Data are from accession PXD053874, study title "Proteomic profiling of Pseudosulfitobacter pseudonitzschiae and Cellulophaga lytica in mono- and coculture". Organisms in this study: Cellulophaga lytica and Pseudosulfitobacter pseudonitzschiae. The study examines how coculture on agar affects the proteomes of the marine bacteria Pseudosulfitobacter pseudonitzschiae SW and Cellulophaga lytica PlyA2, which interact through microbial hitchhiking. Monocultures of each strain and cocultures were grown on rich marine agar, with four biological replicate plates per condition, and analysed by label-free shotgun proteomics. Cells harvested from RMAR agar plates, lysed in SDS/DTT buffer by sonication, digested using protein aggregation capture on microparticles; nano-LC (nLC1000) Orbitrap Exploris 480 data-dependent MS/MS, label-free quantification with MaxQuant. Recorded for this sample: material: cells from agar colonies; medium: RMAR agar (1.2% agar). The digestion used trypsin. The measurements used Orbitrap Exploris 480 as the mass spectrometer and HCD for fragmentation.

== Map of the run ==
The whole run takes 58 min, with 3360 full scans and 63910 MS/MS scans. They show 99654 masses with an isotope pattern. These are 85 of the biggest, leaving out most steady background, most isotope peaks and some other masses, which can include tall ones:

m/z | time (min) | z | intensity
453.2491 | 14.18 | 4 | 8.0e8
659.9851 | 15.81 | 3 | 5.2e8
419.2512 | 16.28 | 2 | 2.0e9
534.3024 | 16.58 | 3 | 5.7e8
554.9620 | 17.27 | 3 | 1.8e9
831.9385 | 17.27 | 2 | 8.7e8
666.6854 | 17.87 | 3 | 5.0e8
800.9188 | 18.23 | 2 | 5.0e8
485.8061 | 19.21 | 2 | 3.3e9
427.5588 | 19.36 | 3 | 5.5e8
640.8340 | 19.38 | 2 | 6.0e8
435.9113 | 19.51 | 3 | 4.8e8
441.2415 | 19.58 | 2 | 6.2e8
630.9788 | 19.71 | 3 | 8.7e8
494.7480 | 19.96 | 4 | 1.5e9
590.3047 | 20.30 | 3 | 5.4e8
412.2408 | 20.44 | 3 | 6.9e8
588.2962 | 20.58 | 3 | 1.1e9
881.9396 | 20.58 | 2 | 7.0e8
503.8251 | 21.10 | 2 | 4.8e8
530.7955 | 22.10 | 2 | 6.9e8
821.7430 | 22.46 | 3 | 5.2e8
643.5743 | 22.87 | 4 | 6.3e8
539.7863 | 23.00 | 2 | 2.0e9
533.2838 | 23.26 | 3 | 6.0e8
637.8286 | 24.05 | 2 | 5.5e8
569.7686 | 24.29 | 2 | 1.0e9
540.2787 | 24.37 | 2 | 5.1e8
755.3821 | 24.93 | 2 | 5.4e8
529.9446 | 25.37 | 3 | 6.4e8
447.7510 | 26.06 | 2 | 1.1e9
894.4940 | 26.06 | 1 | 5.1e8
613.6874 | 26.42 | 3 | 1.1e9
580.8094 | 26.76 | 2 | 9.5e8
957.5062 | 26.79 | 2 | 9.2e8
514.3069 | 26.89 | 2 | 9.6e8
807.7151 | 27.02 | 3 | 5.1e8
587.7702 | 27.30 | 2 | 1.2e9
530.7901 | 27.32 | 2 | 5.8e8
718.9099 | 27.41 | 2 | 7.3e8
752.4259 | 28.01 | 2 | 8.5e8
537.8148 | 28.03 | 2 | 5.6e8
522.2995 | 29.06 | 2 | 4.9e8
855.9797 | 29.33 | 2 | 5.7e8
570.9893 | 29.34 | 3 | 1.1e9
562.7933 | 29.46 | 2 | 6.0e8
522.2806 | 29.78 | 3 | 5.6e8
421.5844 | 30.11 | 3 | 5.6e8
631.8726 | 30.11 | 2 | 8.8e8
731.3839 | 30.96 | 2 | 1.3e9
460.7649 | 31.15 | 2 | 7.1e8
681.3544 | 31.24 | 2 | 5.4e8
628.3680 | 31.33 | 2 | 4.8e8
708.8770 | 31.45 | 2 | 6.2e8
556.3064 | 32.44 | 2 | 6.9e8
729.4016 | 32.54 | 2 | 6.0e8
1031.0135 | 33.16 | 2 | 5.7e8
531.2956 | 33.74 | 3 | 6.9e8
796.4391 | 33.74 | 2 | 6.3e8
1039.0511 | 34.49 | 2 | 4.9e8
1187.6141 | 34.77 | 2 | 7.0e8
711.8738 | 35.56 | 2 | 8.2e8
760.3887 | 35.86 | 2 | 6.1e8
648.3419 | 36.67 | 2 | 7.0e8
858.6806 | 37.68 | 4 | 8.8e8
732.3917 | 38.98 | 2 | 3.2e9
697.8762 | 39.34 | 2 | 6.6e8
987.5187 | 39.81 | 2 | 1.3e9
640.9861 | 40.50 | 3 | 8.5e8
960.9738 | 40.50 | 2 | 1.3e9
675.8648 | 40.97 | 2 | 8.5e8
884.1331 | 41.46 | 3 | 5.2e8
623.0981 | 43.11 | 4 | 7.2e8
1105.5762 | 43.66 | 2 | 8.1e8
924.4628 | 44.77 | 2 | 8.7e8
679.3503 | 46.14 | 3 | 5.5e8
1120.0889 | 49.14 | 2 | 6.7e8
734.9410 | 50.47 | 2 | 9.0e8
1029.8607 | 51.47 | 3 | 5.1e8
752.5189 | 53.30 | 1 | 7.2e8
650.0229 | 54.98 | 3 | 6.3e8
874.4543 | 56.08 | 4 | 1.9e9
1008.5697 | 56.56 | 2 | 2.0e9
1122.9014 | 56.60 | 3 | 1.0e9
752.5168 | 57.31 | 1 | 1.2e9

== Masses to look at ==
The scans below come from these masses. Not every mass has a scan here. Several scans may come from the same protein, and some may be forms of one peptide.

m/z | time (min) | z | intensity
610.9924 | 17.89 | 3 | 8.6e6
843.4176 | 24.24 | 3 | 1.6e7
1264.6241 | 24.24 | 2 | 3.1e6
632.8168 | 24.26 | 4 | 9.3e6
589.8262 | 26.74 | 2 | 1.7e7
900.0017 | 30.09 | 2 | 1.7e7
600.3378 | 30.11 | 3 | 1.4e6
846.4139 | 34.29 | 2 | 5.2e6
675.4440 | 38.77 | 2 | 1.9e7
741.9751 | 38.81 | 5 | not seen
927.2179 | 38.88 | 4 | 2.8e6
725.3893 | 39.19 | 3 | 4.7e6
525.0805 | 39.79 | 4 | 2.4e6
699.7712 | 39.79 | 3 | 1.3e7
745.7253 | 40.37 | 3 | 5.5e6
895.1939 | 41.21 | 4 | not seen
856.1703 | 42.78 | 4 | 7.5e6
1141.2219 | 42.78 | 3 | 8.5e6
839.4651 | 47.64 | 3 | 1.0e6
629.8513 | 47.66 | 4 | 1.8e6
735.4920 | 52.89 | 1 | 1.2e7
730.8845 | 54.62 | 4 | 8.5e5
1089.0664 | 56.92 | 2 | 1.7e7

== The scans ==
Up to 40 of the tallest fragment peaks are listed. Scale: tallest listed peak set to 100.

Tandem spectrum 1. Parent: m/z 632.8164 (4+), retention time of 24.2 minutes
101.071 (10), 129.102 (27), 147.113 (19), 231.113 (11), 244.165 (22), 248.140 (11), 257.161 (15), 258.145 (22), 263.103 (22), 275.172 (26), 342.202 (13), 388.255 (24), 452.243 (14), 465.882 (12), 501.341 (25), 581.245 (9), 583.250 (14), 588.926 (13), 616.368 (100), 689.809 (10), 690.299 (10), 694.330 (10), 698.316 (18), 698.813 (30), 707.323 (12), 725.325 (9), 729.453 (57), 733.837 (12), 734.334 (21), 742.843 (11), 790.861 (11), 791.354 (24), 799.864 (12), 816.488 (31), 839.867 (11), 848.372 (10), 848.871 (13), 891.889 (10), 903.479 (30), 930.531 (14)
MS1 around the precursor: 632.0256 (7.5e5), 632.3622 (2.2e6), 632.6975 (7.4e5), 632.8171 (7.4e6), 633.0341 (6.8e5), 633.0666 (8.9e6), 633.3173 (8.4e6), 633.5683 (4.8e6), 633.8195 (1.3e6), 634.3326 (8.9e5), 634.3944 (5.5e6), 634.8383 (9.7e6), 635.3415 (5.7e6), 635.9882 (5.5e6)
Potential peptides:
- QFANHLKDENTDANNSLDLIQK (probable)
Ion assignments:
101.071 10 a1
129.102 27 y1-H2O
147.113 19 y1
231.113 11 unknown
244.165 22 unknown
248.140 11 a2
257.161 15 y2-H2O
258.145 22 y2-NH3
263.103 22 unknown
275.172 26 y2
342.202 13 int. LDL
388.255 24 y3
452.243 14 unknown
465.882 12 unknown
501.341 25 y4
581.245 9 b5-NH3
583.250 14 unknown
588.926 13 unknown
616.368 100 y5
689.809 10 unknown
690.299 10 unknown
694.330 10 b6-NH3
698.316 18 b12-H2O(2+)
698.813 30 b12-NH3(2+)
707.323 12 b12(2+)
725.325 9 unknown
729.453 57 y6
733.837 12 b13-H2O(2+)
734.334 21 b13-NH3(2+)
742.843 11 b13(2+)
790.861 11 b14-H2O(2+)
791.354 24 b14-NH3(2+)
799.864 12 b14(2+)
816.488 31 y7
839.867 11 unknown
848.372 10 b15-NH3(2+)
848.871 13 b15-NH3(2+) iso1
891.889 10 b16-NH3(2+)
903.479 30 unknown
930.531 14 y8

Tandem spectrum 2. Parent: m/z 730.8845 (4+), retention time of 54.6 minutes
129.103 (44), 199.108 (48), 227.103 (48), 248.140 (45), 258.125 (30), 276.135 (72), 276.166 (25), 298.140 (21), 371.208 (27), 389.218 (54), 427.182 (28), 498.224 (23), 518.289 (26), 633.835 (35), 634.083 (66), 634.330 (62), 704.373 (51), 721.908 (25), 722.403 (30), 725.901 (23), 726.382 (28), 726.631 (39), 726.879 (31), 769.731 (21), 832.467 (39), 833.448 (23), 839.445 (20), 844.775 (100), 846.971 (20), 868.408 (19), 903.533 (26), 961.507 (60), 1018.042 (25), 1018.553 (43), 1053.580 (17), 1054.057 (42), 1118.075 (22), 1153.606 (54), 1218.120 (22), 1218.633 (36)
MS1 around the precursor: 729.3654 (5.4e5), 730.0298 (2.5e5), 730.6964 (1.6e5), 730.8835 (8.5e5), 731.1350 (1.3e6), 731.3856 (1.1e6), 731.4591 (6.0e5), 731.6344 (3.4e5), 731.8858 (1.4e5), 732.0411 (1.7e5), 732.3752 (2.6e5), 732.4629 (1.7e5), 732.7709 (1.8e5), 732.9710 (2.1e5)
Potential peptides:
- QFIPQ[+0.9840]AEAINDEIKTEFIKWLETR (probable)
- QFIPQAEAINDEIKTEFIKWLETR with an M+1 precursor (outside chance)
Either deamidation, or the instrument picked a heavier isotope.
Ion assignments (first sequence):
129.103 44 unknown
199.108 48 int. PQ[+0.9840]-CO
227.103 48 int. PQ[+0.9840]
248.140 45 a2
258.125 30 b2-H2O
276.135 72 b2
276.166 25 y2
298.140 21 int. PQ[+0.9840]A
371.208 27 b3-H2O
389.218 54 b3
427.182 28 int. PQ[+0.9840]AE
498.224 23 unknown
518.289 26 y4
633.835 35 unknown
634.083 66 unknown
634.330 62 unknown
704.373 51 y5
721.908 25 unknown
722.403 30 unknown
725.901 23 y11(2+)
726.382 28 precursor-H2O(4+)
726.631 39 precursor-NH3(4+)
726.879 31 precursor-NH3(4+) iso1
769.731 21 unknown
832.467 39 y6
833.448 23 unknown
839.445 20 b21(3+)
844.775 100 y21(3+)
846.971 20 y13(2+)
868.408 19 b8-H2O
903.533 26 unknown
961.507 60 y15(2+)
1018.042 25 y16(2+)
1018.553 43 unknown
1053.580 17 y17(2+)
1054.057 42 unknown
1118.075 22 y18(2+)
1153.606 54 y19(2+)
1218.120 22 y20(2+)
1218.633 36 unknown

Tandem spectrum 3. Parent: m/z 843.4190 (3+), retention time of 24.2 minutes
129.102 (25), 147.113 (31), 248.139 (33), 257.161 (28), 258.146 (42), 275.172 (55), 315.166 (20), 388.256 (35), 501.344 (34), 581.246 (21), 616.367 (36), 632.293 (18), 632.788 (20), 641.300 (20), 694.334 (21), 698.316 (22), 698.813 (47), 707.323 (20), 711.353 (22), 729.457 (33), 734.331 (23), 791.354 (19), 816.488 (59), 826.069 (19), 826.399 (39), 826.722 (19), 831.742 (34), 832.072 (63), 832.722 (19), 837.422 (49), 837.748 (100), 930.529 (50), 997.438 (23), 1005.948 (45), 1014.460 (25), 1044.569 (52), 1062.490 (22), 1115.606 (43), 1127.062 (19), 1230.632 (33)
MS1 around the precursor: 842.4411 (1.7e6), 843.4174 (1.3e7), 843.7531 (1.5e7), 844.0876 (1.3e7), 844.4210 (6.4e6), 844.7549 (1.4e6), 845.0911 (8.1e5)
The same neutral mass as scan 1, in a different charge state and at about the same time. Recurring here: scan 1's y1, y2, y3, y4, y5, y6, y7 and y8.
Potential peptides:
- QFANHLKDENTDANNSLDLIQK (secure)
Ion assignments:
129.102 25 y1-H2O
147.113 31 y1
248.139 33 a2
257.161 28 y2-H2O
258.146 42 y2-NH3
275.172 55 y2
315.166 20 int. NSL
388.256 35 y3
501.344 34 y4
581.246 21 b5-NH3
616.367 36 y5
632.293 18 unknown
632.788 20 unknown
641.300 20 b11-NH3(2+)
694.334 21 b6-NH3
698.316 22 b12-H2O(2+)
698.813 47 b12-NH3(2+)
707.323 20 b12(2+)
711.353 22 b6
729.457 33 y6
734.331 23 b13-NH3(2+)
791.354 19 b14-NH3(2+)
816.488 59 y7
826.069 19 unknown
826.399 39 unknown
826.722 19 unknown
831.742 34 unknown
832.072 63 unknown
832.722 19 unknown
837.422 49 precursor-H2O(3+)
837.748 100 precursor-NH3(3+)
930.529 50 y8
997.438 23 unknown
1005.948 45 b18-NH3(2+)
1014.460 25 b18(2+)
1044.569 52 y9
1062.490 22 b19-NH3(2+)
1115.606 43 y10
1127.062 19 y20(2+)
1230.632 33 y11

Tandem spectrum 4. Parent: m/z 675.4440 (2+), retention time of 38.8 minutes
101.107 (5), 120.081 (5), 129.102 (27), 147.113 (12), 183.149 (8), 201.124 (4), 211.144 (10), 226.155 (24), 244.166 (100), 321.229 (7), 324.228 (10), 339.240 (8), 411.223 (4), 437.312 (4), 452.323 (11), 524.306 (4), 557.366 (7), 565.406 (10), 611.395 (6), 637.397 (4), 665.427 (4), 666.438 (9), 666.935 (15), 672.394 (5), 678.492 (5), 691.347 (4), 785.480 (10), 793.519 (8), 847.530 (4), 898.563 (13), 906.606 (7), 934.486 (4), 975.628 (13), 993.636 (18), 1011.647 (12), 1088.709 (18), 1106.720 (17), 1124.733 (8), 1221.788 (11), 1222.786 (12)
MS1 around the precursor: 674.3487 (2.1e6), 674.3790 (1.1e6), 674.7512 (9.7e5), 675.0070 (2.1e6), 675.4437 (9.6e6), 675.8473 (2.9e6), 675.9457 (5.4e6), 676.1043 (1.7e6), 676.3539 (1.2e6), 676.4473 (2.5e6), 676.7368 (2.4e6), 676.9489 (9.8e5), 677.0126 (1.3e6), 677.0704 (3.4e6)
Potential peptides:
- KPLLILDLSIPK (secure)
Ion assignments:
101.107 5 a1
120.081 5 unknown
129.102 27 y1-H2O
147.113 12 y1
183.149 8 int. PL-CO
201.124 4 int. LS
211.144 10 int. PL
226.155 24 b2
244.166 100 y2
321.229 7 b3-H2O
324.228 10 int. PLL
339.240 8 b3
411.223 4 unknown
437.312 4 int. PLLI
452.323 11 b4
524.306 4 unknown
557.366 7 y5
565.406 10 b5
611.395 6 y11(2+)
637.397 4 unknown
665.427 4 int. PLLILD
666.438 9 precursor-H2O(2+)
666.935 15 precursor-NH3(2+)
672.394 5 y6
678.492 5 b6
691.347 4 unknown
785.480 10 y7
793.519 8 b7
847.530 4 unknown
898.563 13 y8
906.606 7 b8
934.486 4 unknown
975.628 13 b9-H2O
993.636 18 b9
1011.647 12 y9
1088.709 18 b10-H2O
1106.720 17 b10
1124.733 8 y10
1221.788 11 y11
1222.786 12 y11 iso1

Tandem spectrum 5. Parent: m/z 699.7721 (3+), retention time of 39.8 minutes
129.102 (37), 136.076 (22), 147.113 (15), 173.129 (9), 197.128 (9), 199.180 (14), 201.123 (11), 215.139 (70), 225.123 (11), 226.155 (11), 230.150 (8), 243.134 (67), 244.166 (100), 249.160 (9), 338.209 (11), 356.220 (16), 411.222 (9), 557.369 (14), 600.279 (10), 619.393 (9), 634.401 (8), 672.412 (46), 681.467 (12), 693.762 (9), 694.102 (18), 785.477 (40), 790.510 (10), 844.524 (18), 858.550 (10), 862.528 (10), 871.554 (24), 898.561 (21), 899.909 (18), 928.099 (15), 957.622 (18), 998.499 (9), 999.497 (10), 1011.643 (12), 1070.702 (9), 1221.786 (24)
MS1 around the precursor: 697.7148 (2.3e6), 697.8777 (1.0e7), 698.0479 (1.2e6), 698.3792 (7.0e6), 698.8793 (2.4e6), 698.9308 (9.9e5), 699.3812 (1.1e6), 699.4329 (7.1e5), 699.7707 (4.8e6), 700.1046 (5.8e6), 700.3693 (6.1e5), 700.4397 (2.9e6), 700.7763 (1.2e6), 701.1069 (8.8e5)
Against scan 4, this peptide measures about 747.42 Da heavier. Shared peaks include scan 4's y1, y2, y5, y7, y8, y9 and y11.
Potential peptides:
- ELIYTKKPLLILDLSIPK (secure)
Ion assignments:
129.102 37 y1-H2O
136.076 22 imm Y
147.113 15 y1
173.129 9 int. LS-CO
197.128 9 unknown
199.180 14 unknown
201.123 11 int. LS
215.139 70 a2
225.123 11 b2-H2O
226.155 11 y2-H2O
230.150 8 int. TK
243.134 67 b2
244.166 100 y2
249.160 9 unknown
338.209 11 b3-H2O
356.220 16 b3
411.222 9 unknown
557.369 14 y5
600.279 10 unknown
619.393 9 unknown
634.401 8 unknown
672.412 46 unknown
681.467 12 unknown
693.762 9 precursor-H2O(3+)
694.102 18 precursor-NH3(3+)
785.477 40 y7
790.510 10 unknown
844.524 18 unknown
858.550 10 unknown
862.528 10 b15-NH3(2+)
871.554 24 y15(2+)
898.561 21 y8
899.909 18 unknown
928.099 15 y16(2+)
957.622 18 unknown
998.499 9 unknown
999.497 10 unknown
1011.643 12 y9
1070.702 9 unknown
1221.786 24 y11

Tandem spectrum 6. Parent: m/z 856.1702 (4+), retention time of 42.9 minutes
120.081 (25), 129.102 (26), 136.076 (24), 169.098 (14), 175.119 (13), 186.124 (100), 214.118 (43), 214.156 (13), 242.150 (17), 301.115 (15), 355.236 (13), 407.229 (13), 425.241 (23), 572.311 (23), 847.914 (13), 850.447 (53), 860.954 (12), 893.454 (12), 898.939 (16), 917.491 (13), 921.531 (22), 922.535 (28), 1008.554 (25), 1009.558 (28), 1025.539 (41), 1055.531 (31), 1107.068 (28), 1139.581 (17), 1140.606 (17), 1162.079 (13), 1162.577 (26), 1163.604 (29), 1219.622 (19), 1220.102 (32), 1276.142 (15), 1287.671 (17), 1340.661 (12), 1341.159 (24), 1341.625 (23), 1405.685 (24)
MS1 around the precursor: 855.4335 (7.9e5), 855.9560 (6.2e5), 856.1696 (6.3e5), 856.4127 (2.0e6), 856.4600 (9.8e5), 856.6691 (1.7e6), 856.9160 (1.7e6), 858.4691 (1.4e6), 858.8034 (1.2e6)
Potential peptides:
- NVADNVEELDNVSLIHLDHLSQMTDETLEK (uncertain)
Ion assignments:
120.081 25 unknown
129.102 26 y1-H2O
136.076 24 unknown
169.098 14 unknown
175.119 13 unknown
186.124 100 a2
214.118 43 b2
214.156 13 unknown
242.150 17 unknown
301.115 15 int. ADN
355.236 13 unknown
407.229 13 unknown
425.241 23 unknown
572.311 23 unknown
847.914 13 unknown
850.447 53 unknown
860.954 12 unknown
893.454 12 unknown
898.939 16 y15(2+)
917.491 13 unknown
921.531 22 unknown
922.535 28 unknown
1008.554 25 unknown
1009.558 28 unknown
1025.539 41 unknown
1055.531 31 y18(2+)
1107.068 28 unknown
1139.581 17 unknown
1140.606 17 unknown
1162.079 13 y20(2+)
1162.577 26 y20(2+) iso1
1163.604 29 unknown
1219.622 19 unknown
1220.102 32 b22-NH3(2+)
1276.142 15 y22(2+)
1287.671 17 unknown
1340.661 12 y23(2+)
1341.159 24 y23(2+) iso1
1341.625 23 unknown
1405.685 24 unknown

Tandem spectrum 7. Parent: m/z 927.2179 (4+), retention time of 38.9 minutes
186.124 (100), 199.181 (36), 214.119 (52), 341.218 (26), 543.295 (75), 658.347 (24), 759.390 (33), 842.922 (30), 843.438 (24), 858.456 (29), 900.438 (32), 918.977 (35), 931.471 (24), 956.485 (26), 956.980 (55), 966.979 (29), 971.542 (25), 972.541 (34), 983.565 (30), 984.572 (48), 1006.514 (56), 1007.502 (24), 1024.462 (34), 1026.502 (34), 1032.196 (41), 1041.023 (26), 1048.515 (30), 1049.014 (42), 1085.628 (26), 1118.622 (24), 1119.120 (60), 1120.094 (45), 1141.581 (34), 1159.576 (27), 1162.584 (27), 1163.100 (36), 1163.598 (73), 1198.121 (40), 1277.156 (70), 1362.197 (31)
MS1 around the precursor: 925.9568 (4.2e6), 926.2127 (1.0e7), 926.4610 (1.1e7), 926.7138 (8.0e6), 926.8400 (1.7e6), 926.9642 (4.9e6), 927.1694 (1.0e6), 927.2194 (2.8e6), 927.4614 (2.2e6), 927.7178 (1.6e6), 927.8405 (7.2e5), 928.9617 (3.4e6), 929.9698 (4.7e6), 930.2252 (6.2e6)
Potential peptides:
- NVADNVEELDNVSLIHLDHLSQMTDETLEKRK (uncertain)
Ion assignments:
186.124 100 a2
199.181 36 unknown
214.119 52 b2
341.218 26 unknown
543.295 75 unknown
658.347 24 unknown
759.390 33 unknown
842.922 30 unknown
843.438 24 unknown
858.456 29 y14(2+)
900.438 32 unknown
918.977 35 unknown
931.471 24 unknown
956.485 26 unknown
956.980 55 unknown
966.979 29 unknown
971.542 25 unknown
972.541 34 unknown
983.565 30 unknown
984.572 48 unknown
1006.514 56 unknown
1007.502 24 unknown
1024.462 34 unknown
1026.502 34 unknown
1032.196 41 unknown
1041.023 26 y17(2+)
1048.515 30 unknown
1049.014 42 unknown
1085.628 26 unknown
1118.622 24 unknown
1119.120 60 unknown
1120.094 45 unknown
1141.581 34 unknown
1159.576 27 unknown
1162.584 27 unknown
1163.100 36 unknown
1163.598 73 unknown
1198.121 40 unknown
1277.156 70 unknown
1362.197 31 unknown

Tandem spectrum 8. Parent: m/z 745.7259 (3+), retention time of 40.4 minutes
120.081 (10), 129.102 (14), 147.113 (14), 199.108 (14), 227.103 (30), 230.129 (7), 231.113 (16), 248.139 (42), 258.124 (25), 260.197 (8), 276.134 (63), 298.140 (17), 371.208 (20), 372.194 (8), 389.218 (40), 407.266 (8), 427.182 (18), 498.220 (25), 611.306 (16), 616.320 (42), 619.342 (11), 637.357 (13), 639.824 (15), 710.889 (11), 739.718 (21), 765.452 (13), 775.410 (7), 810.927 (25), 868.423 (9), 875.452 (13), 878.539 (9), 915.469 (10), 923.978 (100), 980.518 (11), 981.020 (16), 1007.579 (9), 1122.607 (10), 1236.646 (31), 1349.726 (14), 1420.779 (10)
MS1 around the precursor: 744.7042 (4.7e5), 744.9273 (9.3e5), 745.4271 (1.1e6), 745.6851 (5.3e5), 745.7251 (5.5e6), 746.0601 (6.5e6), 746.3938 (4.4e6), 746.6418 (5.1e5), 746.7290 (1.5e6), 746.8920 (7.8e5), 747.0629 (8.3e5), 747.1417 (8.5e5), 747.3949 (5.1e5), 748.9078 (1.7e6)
Compared with scan 2, the neutral mass is about 685.35 Da lighter. Shared peaks include scan 2's b2 and b3. Moved by the same mass, divided by the ion's charge: scan 2's y6 to 147.113 (y1 here), y17(2+) to 710.889 (y12(2+) here), y18(2+) to 775.410 (y13(2+) here), y19(2+) to 810.927 (y14(2+) here), y20(2+) to 875.452 (y15(2+) here).
Potential peptides:
- QFIPQ[+0.9840]AEAINDEIKTEFIK (secure)
Ion assignments:
120.081 10 imm F
129.102 14 y1-H2O
147.113 14 y1
199.108 14 int. PQ[+0.9840]-CO
227.103 30 int. PQ[+0.9840]
230.129 7 unknown
231.113 16 unknown
248.139 42 a2
258.124 25 b2-H2O
260.197 8 y2
276.134 63 b2
298.140 17 int. PQ[+0.9840]A
371.208 20 b3-H2O
372.194 8 b3-NH3
389.218 40 b3
407.266 8 y3
427.182 18 int. PQ[+0.9840]AE
498.220 25 int. PQ[+0.9840]AEA
611.306 16 int. PQ[+0.9840]AEAI
616.320 42 y16(3+)
619.342 11 y5-H2O
637.357 13 y5
639.824 15 unknown
710.889 11 y12(2+)
739.718 21 precursor-H2O(3+)
765.452 13 y6
775.410 7 y13(2+)
810.927 25 y14(2+)
868.423 9 b8-H2O
875.452 13 y15(2+)
878.539 9 y7
915.469 10 y16-NH3(2+)
923.978 100 y16(2+)
980.518 11 y17(2+)
981.020 16 y17(2+) iso1
1007.579 9 y8
1122.607 10 y9
1236.646 31 y10
1349.726 14 y11
1420.779 10 y12

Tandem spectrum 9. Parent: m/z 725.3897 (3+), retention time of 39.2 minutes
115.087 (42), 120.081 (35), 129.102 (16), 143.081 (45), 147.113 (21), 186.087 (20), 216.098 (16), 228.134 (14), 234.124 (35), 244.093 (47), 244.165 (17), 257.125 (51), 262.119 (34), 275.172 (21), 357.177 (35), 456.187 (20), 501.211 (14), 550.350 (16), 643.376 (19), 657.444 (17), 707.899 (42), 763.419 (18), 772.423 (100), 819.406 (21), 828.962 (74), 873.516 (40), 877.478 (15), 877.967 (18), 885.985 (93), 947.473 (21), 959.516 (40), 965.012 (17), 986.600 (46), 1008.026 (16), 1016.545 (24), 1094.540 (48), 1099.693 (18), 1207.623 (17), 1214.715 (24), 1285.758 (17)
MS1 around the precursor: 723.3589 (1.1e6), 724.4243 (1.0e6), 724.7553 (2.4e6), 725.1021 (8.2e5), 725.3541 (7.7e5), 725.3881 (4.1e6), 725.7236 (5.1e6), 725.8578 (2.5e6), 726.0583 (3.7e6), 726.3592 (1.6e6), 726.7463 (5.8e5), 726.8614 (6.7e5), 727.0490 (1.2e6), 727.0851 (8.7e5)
Potential peptides:
- AANFNLEEADIITDRIIQK (secure)
Ion assignments:
115.087 42 a2
120.081 35 imm F
129.102 16 y1-H2O
143.081 45 b2
147.113 21 y1
186.087 20 int. AN
216.098 16 unknown
228.134 14 int. NL
234.124 35 int. NF-CO
244.093 47 unknown
244.165 17 unknown
257.125 51 b3
262.119 34 int. NF
275.172 21 y2
357.177 35 unknown
456.187 20 unknown
501.211 14 b5-NH3
550.350 16 y9(2+)
643.376 19 y11(2+)
657.444 17 y5
707.899 42 y12(2+)
763.419 18 y13-H2O(2+)
772.423 100 y13(2+)
819.406 21 unknown
828.962 74 y14(2+)
873.516 40 y7
877.478 15 y15-NH3(2+)
877.967 18 unknown
885.985 93 y15(2+)
947.473 21 unknown
959.516 40 y16(2+)
965.012 17 unknown
986.600 46 y8
1008.026 16 y17-NH3(2+)
1016.545 24 y17(2+)
1094.540 48 unknown
1099.693 18 y9
1207.623 17 unknown
1214.715 24 y10
1285.758 17 y11
Probable second peptide in the scan: NEIFQMAMLEPK [z=2] - 244.093 (b2), 244.165 (y2), 357.177 (b3), 947.473 (y8), 1094.540 (y9), 1207.623 (y10)

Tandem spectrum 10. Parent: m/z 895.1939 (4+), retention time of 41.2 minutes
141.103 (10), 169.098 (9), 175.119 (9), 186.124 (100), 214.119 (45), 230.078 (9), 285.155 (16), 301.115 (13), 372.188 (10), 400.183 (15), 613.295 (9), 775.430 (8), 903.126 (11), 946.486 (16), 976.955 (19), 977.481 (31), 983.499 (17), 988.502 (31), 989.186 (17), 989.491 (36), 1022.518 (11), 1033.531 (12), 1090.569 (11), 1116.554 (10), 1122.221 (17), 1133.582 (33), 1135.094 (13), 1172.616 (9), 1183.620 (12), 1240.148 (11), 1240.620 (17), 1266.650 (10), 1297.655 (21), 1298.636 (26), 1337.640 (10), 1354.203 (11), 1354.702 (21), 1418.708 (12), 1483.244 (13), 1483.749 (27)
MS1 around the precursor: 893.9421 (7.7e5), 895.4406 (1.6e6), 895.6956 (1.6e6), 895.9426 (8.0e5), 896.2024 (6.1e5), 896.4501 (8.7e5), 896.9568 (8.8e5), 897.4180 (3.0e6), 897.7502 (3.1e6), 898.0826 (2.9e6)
Potential peptides:
- NVADNVEELDNVSLIHLDHLSQMTDETLEKR (probable)
Ion assignments:
141.103 10 unknown
169.098 9 unknown
175.119 9 y1
186.124 100 a2
214.119 45 b2
230.078 9 int. DN
285.155 16 b3
301.115 13 int. ADN
372.188 10 a4
400.183 15 b4
613.295 9 b6
775.430 8 y6
903.126 11 y23(3+)
946.486 16 unknown
976.955 19 unknown
977.481 31 unknown
983.499 17 unknown
988.502 31 unknown
989.186 17 unknown
989.491 36 unknown
1022.518 11 unknown
1033.531 12 y17(2+)
1090.569 11 unknown
1116.554 10 unknown
1122.221 17 y29(3+)
1133.582 33 y19(2+)
1135.094 13 unknown
1172.616 9 unknown
1183.620 12 unknown
1240.148 11 y21(2+)
1240.620 17 unknown
1266.650 10 unknown
1297.655 21 y22(2+)
1298.636 26 unknown
1337.640 10 y11
1354.203 11 y23(2+)
1354.702 21 y23(2+) iso1
1418.708 12 y24(2+)
1483.244 13 y25(2+)
1483.749 27 y25(2+) iso1

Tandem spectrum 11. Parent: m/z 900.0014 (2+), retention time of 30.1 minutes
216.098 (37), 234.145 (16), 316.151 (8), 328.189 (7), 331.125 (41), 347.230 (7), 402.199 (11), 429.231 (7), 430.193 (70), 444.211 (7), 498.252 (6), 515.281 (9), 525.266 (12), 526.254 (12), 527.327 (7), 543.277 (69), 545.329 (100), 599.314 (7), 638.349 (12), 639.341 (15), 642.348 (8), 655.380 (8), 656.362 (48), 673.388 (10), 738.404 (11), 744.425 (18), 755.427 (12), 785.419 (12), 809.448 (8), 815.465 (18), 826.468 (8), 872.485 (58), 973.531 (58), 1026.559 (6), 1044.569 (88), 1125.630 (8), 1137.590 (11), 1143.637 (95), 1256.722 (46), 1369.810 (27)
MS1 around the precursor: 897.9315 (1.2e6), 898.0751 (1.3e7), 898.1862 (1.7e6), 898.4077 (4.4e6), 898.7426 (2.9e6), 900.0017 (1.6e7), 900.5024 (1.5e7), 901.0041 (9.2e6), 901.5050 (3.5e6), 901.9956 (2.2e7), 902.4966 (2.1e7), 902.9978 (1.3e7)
Potential peptides:
- NTDVLIVATGAAQPTISK (secure)
Ion assignments:
216.098 37 b2
234.145 16 y2
316.151 8 int. TDV
328.189 7 int. DVL
331.125 41 b3
347.230 7 y3
402.199 11 a4
429.231 7 unknown
430.193 70 b4
444.211 7 unknown
498.252 6 unknown
515.281 9 a5
525.266 12 b5-H2O
526.254 12 b5-NH3
527.327 7 unknown
543.277 69 b5
545.329 100 y5
599.314 7 unknown
638.349 12 b6-H2O
639.341 15 b6-NH3
642.348 8 unknown
655.380 8 y6-H2O
656.362 48 b6
673.388 10 y6
738.404 11 b7-NH3
744.425 18 y7
755.427 12 b7
785.419 12 unknown
809.448 8 b8-NH3
815.465 18 y8
826.468 8 b8
872.485 58 y9
973.531 58 y10
1026.559 6 y11-H2O
1044.569 88 y11
1125.630 8 y12-H2O
1137.590 11 unknown
1143.637 95 y12
1256.722 46 y13
1369.810 27 y14

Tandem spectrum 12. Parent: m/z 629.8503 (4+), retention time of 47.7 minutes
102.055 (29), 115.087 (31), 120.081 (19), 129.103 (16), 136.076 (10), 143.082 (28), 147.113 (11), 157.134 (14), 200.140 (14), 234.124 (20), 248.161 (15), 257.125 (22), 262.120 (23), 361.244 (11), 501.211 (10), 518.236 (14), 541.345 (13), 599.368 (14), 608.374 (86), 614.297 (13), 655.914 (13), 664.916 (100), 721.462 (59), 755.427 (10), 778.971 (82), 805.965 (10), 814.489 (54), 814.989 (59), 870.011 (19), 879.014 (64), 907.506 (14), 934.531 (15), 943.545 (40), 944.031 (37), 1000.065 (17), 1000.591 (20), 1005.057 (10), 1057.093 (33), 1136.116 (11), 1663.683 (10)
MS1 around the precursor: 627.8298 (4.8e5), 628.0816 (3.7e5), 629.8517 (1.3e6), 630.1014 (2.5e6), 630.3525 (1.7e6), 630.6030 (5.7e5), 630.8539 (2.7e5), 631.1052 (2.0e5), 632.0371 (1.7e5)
Compared with scan 9, the neutral mass is about 342.22 Da heavier. Recurring here: that scan's b2, b3 and y1. Moved by the same mass, divided by the ion's charge: scan 9's y9(2+) to 721.462 (y12(2+) here), y11(2+) to 814.489 (y14(2+) here), y12(2+) to 879.014 (y15(2+) here), y13(2+) to 943.545 (y16(2+) here), y14(2+) to 1000.065 (y17(2+) here).
Potential peptides:
- AANFNLEEADIITDRIIQKITK (secure)
Ion assignments:
102.055 29 imm E
115.087 31 a2
120.081 19 imm F
129.103 16 y1-H2O
136.076 10 unknown
143.082 28 b2
147.113 11 y1
157.134 14 unknown
200.140 14 unknown
234.124 20 int. NF-CO
248.161 15 y2
257.125 22 b3
262.120 23 int. NF
361.244 11 y3
501.211 10 b5-NH3
518.236 14 b5
541.345 13 unknown
599.368 14 y10-H2O(2+)
608.374 86 y10(2+)
614.297 13 b6-NH3
655.914 13 y11-H2O(2+)
664.916 100 y11(2+)
721.462 59 y12(2+)
755.427 10 unknown
778.971 82 y13(2+)
805.965 10 y14-NH3(2+)
814.489 54 y14(2+)
814.989 59 y14(2+) iso1
870.011 19 y15-H2O(2+)
879.014 64 y15(2+)
907.506 14 unknown
934.531 15 y16-H2O(2+)
943.545 40 y16(2+)
944.031 37 unknown
1000.065 17 y17(2+)
1000.591 20 unknown
1005.057 10 unknown
1057.093 33 y18(2+)
1136.116 11 unknown
1663.683 10 unknown

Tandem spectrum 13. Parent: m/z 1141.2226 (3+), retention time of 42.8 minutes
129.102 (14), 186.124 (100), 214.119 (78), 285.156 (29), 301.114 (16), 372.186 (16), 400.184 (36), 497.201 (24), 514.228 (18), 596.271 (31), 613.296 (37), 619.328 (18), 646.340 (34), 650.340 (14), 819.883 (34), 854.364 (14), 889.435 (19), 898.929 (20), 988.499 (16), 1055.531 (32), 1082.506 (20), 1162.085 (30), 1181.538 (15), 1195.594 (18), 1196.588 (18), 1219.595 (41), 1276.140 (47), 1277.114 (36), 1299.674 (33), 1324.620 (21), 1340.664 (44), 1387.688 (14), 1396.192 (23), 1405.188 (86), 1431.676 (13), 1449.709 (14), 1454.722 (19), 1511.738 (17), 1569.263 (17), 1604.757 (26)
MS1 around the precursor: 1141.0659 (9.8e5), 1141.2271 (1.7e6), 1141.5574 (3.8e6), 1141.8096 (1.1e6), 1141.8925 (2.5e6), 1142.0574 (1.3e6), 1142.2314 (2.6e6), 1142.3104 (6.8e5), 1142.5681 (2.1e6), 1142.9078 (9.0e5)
Against scan 10, this peptide measures about 156.10 Da lighter. Recurring here: scan 10's b2, b3, b4 and b6. Shifted by that mass, divided by the ion's charge: that scan's y6 to 619.328 (y5 here), y11 to 1181.538 (y10 here), y19(2+) to 1055.531 (y18(2+) here), y21(2+) to 1162.085 (y20(2+) here), y22(2+) to 1219.595 (y21(2+) here).
Potential peptides:
- NVADNVEELDNVSLIHLDHLSQMTDETLEK (probable)
Ion assignments:
129.102 14 y1-H2O
186.124 100 a2
214.119 78 b2
285.156 29 b3
301.114 16 int. ADN
372.186 16 a4
400.184 36 b4
497.201 24 b5-NH3
514.228 18 b5
596.271 31 b6-NH3
613.296 37 b6
619.328 18 y5
646.340 34 unknown
650.340 14 unknown
819.883 34 unknown
854.364 14 b8-NH3
889.435 19 unknown
898.929 20 y15(2+)
988.499 16 unknown
1055.531 32 y18(2+)
1082.506 20 unknown
1162.085 30 y20(2+)
1181.538 15 y10
1195.594 18 unknown
1196.588 18 unknown
1219.595 41 y21(2+)
1276.140 47 y22(2+)
1277.114 36 unknown
1299.674 33 unknown
1324.620 21 unknown
1340.664 44 y23(2+)
1387.688 14 unknown
1396.192 23 y24-H2O(2+)
1405.188 86 y24(2+)
1431.676 13 y12
1449.709 14 unknown
1454.722 19 y25(2+)
1511.738 17 y26(2+)
1569.263 17 y27(2+)
1604.757 26 y28(2+)

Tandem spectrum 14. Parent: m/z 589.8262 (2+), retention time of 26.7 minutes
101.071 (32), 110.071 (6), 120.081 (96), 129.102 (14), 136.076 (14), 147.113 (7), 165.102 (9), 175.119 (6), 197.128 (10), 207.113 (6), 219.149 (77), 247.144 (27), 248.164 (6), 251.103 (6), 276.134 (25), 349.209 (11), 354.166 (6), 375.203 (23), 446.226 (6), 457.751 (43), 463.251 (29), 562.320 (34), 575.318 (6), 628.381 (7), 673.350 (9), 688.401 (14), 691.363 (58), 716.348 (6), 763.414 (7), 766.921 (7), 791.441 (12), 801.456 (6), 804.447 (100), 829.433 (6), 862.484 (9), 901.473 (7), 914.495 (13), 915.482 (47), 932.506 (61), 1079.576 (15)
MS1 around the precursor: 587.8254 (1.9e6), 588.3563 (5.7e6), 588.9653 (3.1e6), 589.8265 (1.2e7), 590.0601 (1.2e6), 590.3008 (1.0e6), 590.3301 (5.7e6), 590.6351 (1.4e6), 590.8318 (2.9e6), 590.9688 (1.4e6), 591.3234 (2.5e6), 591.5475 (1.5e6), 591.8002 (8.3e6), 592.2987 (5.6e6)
Potential peptides:
- VFQLEVNTTK (secure)
Ion assignments:
101.071 32 imm Q
110.071 6 unknown
120.081 96 imm F
129.102 14 y1-H2O
136.076 14 unknown
147.113 7 y1
165.102 9 unknown
175.119 6 unknown
197.128 10 unknown
207.113 6 unknown
219.149 77 a2
247.144 27 b2
248.164 6 unknown
251.103 6 unknown
276.134 25 int. FQ
349.209 11 y3
354.166 6 unknown
375.203 23 b3
446.226 6 y4-NH3
457.751 43 y8-H2O(2+)
463.251 29 y4
562.320 34 y5
575.318 6 unknown
628.381 7 unknown
673.350 9 y6-H2O
688.401 14 unknown
691.363 58 y6
716.348 6 unknown
763.414 7 unknown
766.921 7 unknown
791.441 12 unknown
801.456 6 unknown
804.447 100 y7
829.433 6 unknown
862.484 9 unknown
901.473 7 unknown
914.495 13 y8-H2O
915.482 47 y8-NH3
932.506 61 y8
1079.576 15 y9

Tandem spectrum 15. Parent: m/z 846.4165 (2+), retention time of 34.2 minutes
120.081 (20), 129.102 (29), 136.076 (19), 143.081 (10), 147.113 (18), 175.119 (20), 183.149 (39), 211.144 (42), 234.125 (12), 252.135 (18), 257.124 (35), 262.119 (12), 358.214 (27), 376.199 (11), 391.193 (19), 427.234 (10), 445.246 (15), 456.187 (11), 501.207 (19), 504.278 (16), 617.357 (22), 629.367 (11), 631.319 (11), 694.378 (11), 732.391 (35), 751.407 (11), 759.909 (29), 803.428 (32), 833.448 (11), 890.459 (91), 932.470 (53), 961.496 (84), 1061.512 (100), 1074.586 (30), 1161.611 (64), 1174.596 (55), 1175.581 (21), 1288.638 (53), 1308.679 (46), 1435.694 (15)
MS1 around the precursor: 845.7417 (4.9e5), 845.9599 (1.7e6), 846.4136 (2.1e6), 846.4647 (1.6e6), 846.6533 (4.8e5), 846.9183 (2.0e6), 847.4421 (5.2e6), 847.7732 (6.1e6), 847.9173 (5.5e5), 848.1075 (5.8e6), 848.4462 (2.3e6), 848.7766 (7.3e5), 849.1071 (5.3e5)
Against scan 9, this peptide measures about 482.33 Da lighter. Recurring here: that scan's b2 and b3. Shifted by that mass: that scan's y5 to 175.119 (y1 here), y7 to 391.193 (y3 here), y8 to 504.278 (y4 here), y9 to 617.357 (y5 here), y10 to 732.391 (y6 here).
Potential peptides:
- AANFNLEEADIITDR (secure)
Ion assignments:
120.081 20 imm F
129.102 29 unknown
136.076 19 unknown
143.081 10 b2
147.113 18 unknown
175.119 20 y1
183.149 39 unknown
211.144 42 unknown
234.125 12 int. NF-CO
252.135 18 unknown
257.124 35 b3
262.119 12 int. NF
358.214 27 unknown
376.199 11 unknown
391.193 19 y3
427.234 10 unknown
445.246 15 unknown
456.187 11 unknown
501.207 19 b5-NH3
504.278 16 y4
617.357 22 y5
629.367 11 unknown
631.319 11 b6
694.378 11 unknown
732.391 35 y6
751.407 11 unknown
759.909 29 unknown
803.428 32 y7
833.448 11 unknown
890.459 91 unknown
932.470 53 y8
961.496 84 unknown
1061.512 100 y9
1074.586 30 unknown
1161.611 64 unknown
1174.596 55 y10
1175.581 21 unknown
1288.638 53 y11
1308.679 46 unknown
1435.694 15 y12
Probable second peptide in the scan: ATPLFSLAGTNTEQLK [z=2] - 147.113 (y1), 890.459 (y8), 961.496 (y9), 1074.586 (y10), 1161.611 (y11), 1308.679 (y12)

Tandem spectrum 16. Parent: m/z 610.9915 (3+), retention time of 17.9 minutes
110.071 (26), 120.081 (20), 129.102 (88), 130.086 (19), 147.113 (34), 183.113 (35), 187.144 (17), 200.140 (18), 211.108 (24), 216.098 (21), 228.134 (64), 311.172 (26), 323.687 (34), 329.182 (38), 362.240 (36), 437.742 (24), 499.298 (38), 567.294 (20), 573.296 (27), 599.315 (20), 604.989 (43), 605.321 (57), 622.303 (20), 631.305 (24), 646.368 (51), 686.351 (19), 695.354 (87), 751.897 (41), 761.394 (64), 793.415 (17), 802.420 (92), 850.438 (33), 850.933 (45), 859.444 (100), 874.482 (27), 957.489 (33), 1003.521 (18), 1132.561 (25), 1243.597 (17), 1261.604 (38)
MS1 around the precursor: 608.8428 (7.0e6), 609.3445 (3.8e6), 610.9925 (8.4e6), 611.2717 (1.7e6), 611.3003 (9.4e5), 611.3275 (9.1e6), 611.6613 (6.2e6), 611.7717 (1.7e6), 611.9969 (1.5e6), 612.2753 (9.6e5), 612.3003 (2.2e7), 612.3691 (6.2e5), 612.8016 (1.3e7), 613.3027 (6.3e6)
Potential peptides:
- LNTIKEEELDFHSKK (secure)
Ion assignments:
110.071 26 imm H
120.081 20 imm F
129.102 88 y1-H2O
130.086 19 y1-NH3
147.113 34 y1
183.113 35 unknown
187.144 17 unknown
200.140 18 a2
211.108 24 b2-NH3
216.098 21 int. NT
228.134 64 b2
311.172 26 b3-H2O
323.687 34 y5(2+)
329.182 38 b3
362.240 36 y3
437.742 24 y7(2+)
499.298 38 y4
567.294 20 unknown
573.296 27 y14(3+)
599.315 20 unknown
604.989 43 precursor-H2O(3+)
605.321 57 precursor-NH3(3+)
622.303 20 y10-H2O(2+)
631.305 24 y10(2+)
646.368 51 y5
686.351 19 y11-H2O(2+)
695.354 87 y11(2+)
751.897 41 y12(2+)
761.394 64 y6
793.415 17 y13-H2O(2+)
802.420 92 y13(2+)
850.438 33 y14-H2O(2+)
850.933 45 y14-NH3(2+)
859.444 100 y14(2+)
874.482 27 y7
957.489 33 b8
1003.521 18 y8
1132.561 25 y9
1243.597 17 y10-H2O
1261.604 38 y10

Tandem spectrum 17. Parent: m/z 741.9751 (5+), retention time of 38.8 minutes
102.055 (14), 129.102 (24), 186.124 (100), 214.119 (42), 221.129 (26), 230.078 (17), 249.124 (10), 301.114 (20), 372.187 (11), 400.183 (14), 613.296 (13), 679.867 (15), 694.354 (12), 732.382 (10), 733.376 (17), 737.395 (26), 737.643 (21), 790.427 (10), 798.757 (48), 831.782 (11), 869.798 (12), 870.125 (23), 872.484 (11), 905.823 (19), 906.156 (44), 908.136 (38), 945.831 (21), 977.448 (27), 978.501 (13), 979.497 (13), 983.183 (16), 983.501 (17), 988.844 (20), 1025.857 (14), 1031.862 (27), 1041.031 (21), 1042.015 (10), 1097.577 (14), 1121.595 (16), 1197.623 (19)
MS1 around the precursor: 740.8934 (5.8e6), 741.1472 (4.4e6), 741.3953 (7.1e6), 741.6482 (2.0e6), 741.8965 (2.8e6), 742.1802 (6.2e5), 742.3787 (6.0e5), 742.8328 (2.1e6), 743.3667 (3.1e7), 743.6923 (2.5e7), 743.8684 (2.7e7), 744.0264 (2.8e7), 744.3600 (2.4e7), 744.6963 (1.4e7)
Compared with scan 10, this peptide measures about 128.09 Da heavier. The peaks in common include that scan's b2, b4 and b6. Shifted by that mass, divided by the ion's charge: that scan's y17(2+) to 1097.577 (y18(2+) here), y19(2+) to 1197.623 (y20(2+) here), y23(3+) to 945.831 (y24(3+) here).
Potential peptides:
- NVADNVEELDNVSLIHLDHLSQMTDETLEKRK (probable)
Ion assignments:
102.055 14 imm E
129.102 24 y1-H2O
186.124 100 a2
214.119 42 b2
221.129 26 unknown
230.078 17 int. DN
249.124 10 unknown
301.114 20 int. ADN
372.187 11 a4
400.183 14 b4
613.296 13 b6
679.867 15 unknown
694.354 12 y17(3+)
732.382 10 unknown
733.376 17 y12(2+)
737.395 26 unknown
737.643 21 unknown
790.427 10 unknown
798.757 48 y20(3+)
831.782 11 y21(3+)
869.798 12 y22(3+)
870.125 23 y22(3+) iso1
872.484 11 unknown
905.823 19 unknown
906.156 44 unknown
908.136 38 y23(3+)
945.831 21 y24(3+)
977.448 27 unknown
978.501 13 unknown
979.497 13 unknown
983.183 16 unknown
983.501 17 unknown
988.844 20 y25(3+)
1025.857 14 unknown
1031.862 27 y26(3+)
1041.031 21 y17(2+)
1042.015 10 unknown
1097.577 14 y18(2+)
1121.595 16 unknown
1197.623 19 y20(2+)

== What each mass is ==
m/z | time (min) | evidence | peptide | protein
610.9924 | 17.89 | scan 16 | LNTIKEEELDFHSKK | hemA
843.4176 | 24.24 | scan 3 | QFANHLKDENTDANNSLDLIQK | hemA
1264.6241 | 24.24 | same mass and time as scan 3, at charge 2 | QFANHLKDENTDANNSLDLIQK | hemA
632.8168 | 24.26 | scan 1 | QFANHLKDENTDANNSLDLIQK | hemA
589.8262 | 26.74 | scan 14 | VFQLEVNTTK | hemA
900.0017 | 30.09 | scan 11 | NTDVLIVATGAAQPTISK | hemA
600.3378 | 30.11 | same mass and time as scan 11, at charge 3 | NTDVLIVATGAAQPTISK | hemA
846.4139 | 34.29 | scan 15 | AANFNLEEADIITDR | hemA
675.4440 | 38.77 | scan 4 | KPLLILDLSIPK | hemA
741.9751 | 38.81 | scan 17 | NVADNVEELDNVSLIHLDHLSQMTDETLEKRK | hemA
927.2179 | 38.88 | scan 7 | NVADNVEELDNVSLIHLDHLSQMTDETLEKRK (uncertain) | hemA, if the peptide is right
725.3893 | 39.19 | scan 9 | AANFNLEEADIITDRIIQK | hemA
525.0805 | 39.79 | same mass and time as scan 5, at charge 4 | ELIYTKKPLLILDLSIPK | hemA
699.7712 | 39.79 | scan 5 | ELIYTKKPLLILDLSIPK | hemA
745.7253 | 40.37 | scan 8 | QFIPQ[+0.9840]AEAINDEIKTEFIK | hemA
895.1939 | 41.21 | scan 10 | NVADNVEELDNVSLIHLDHLSQMTDETLEKR | hemA
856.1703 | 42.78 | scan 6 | NVADNVEELDNVSLIHLDHLSQMTDETLEK (uncertain) | hemA, if the peptide is right
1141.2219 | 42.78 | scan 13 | NVADNVEELDNVSLIHLDHLSQMTDETLEK | hemA
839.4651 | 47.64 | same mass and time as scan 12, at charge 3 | AANFNLEEADIITDRIIQKITK | hemA
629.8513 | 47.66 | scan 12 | AANFNLEEADIITDRIIQKITK | hemA
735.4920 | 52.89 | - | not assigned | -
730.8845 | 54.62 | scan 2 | QFIPQ[+0.9840]AEAINDEIKTEFIKWLETR | hemA
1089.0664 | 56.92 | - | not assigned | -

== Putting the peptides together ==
- Scans 1, 2, 3, 4, 5, 8, 9, 10, 11, 12, 13, 14, 15, 16 and 17: 14 peptides of Glutamyl-tRNA reductase (hemA, F0R9N9). These scans cover residues 247-338 and 351-419 of its 419 residues. Scans 6 and 7 may belong here too.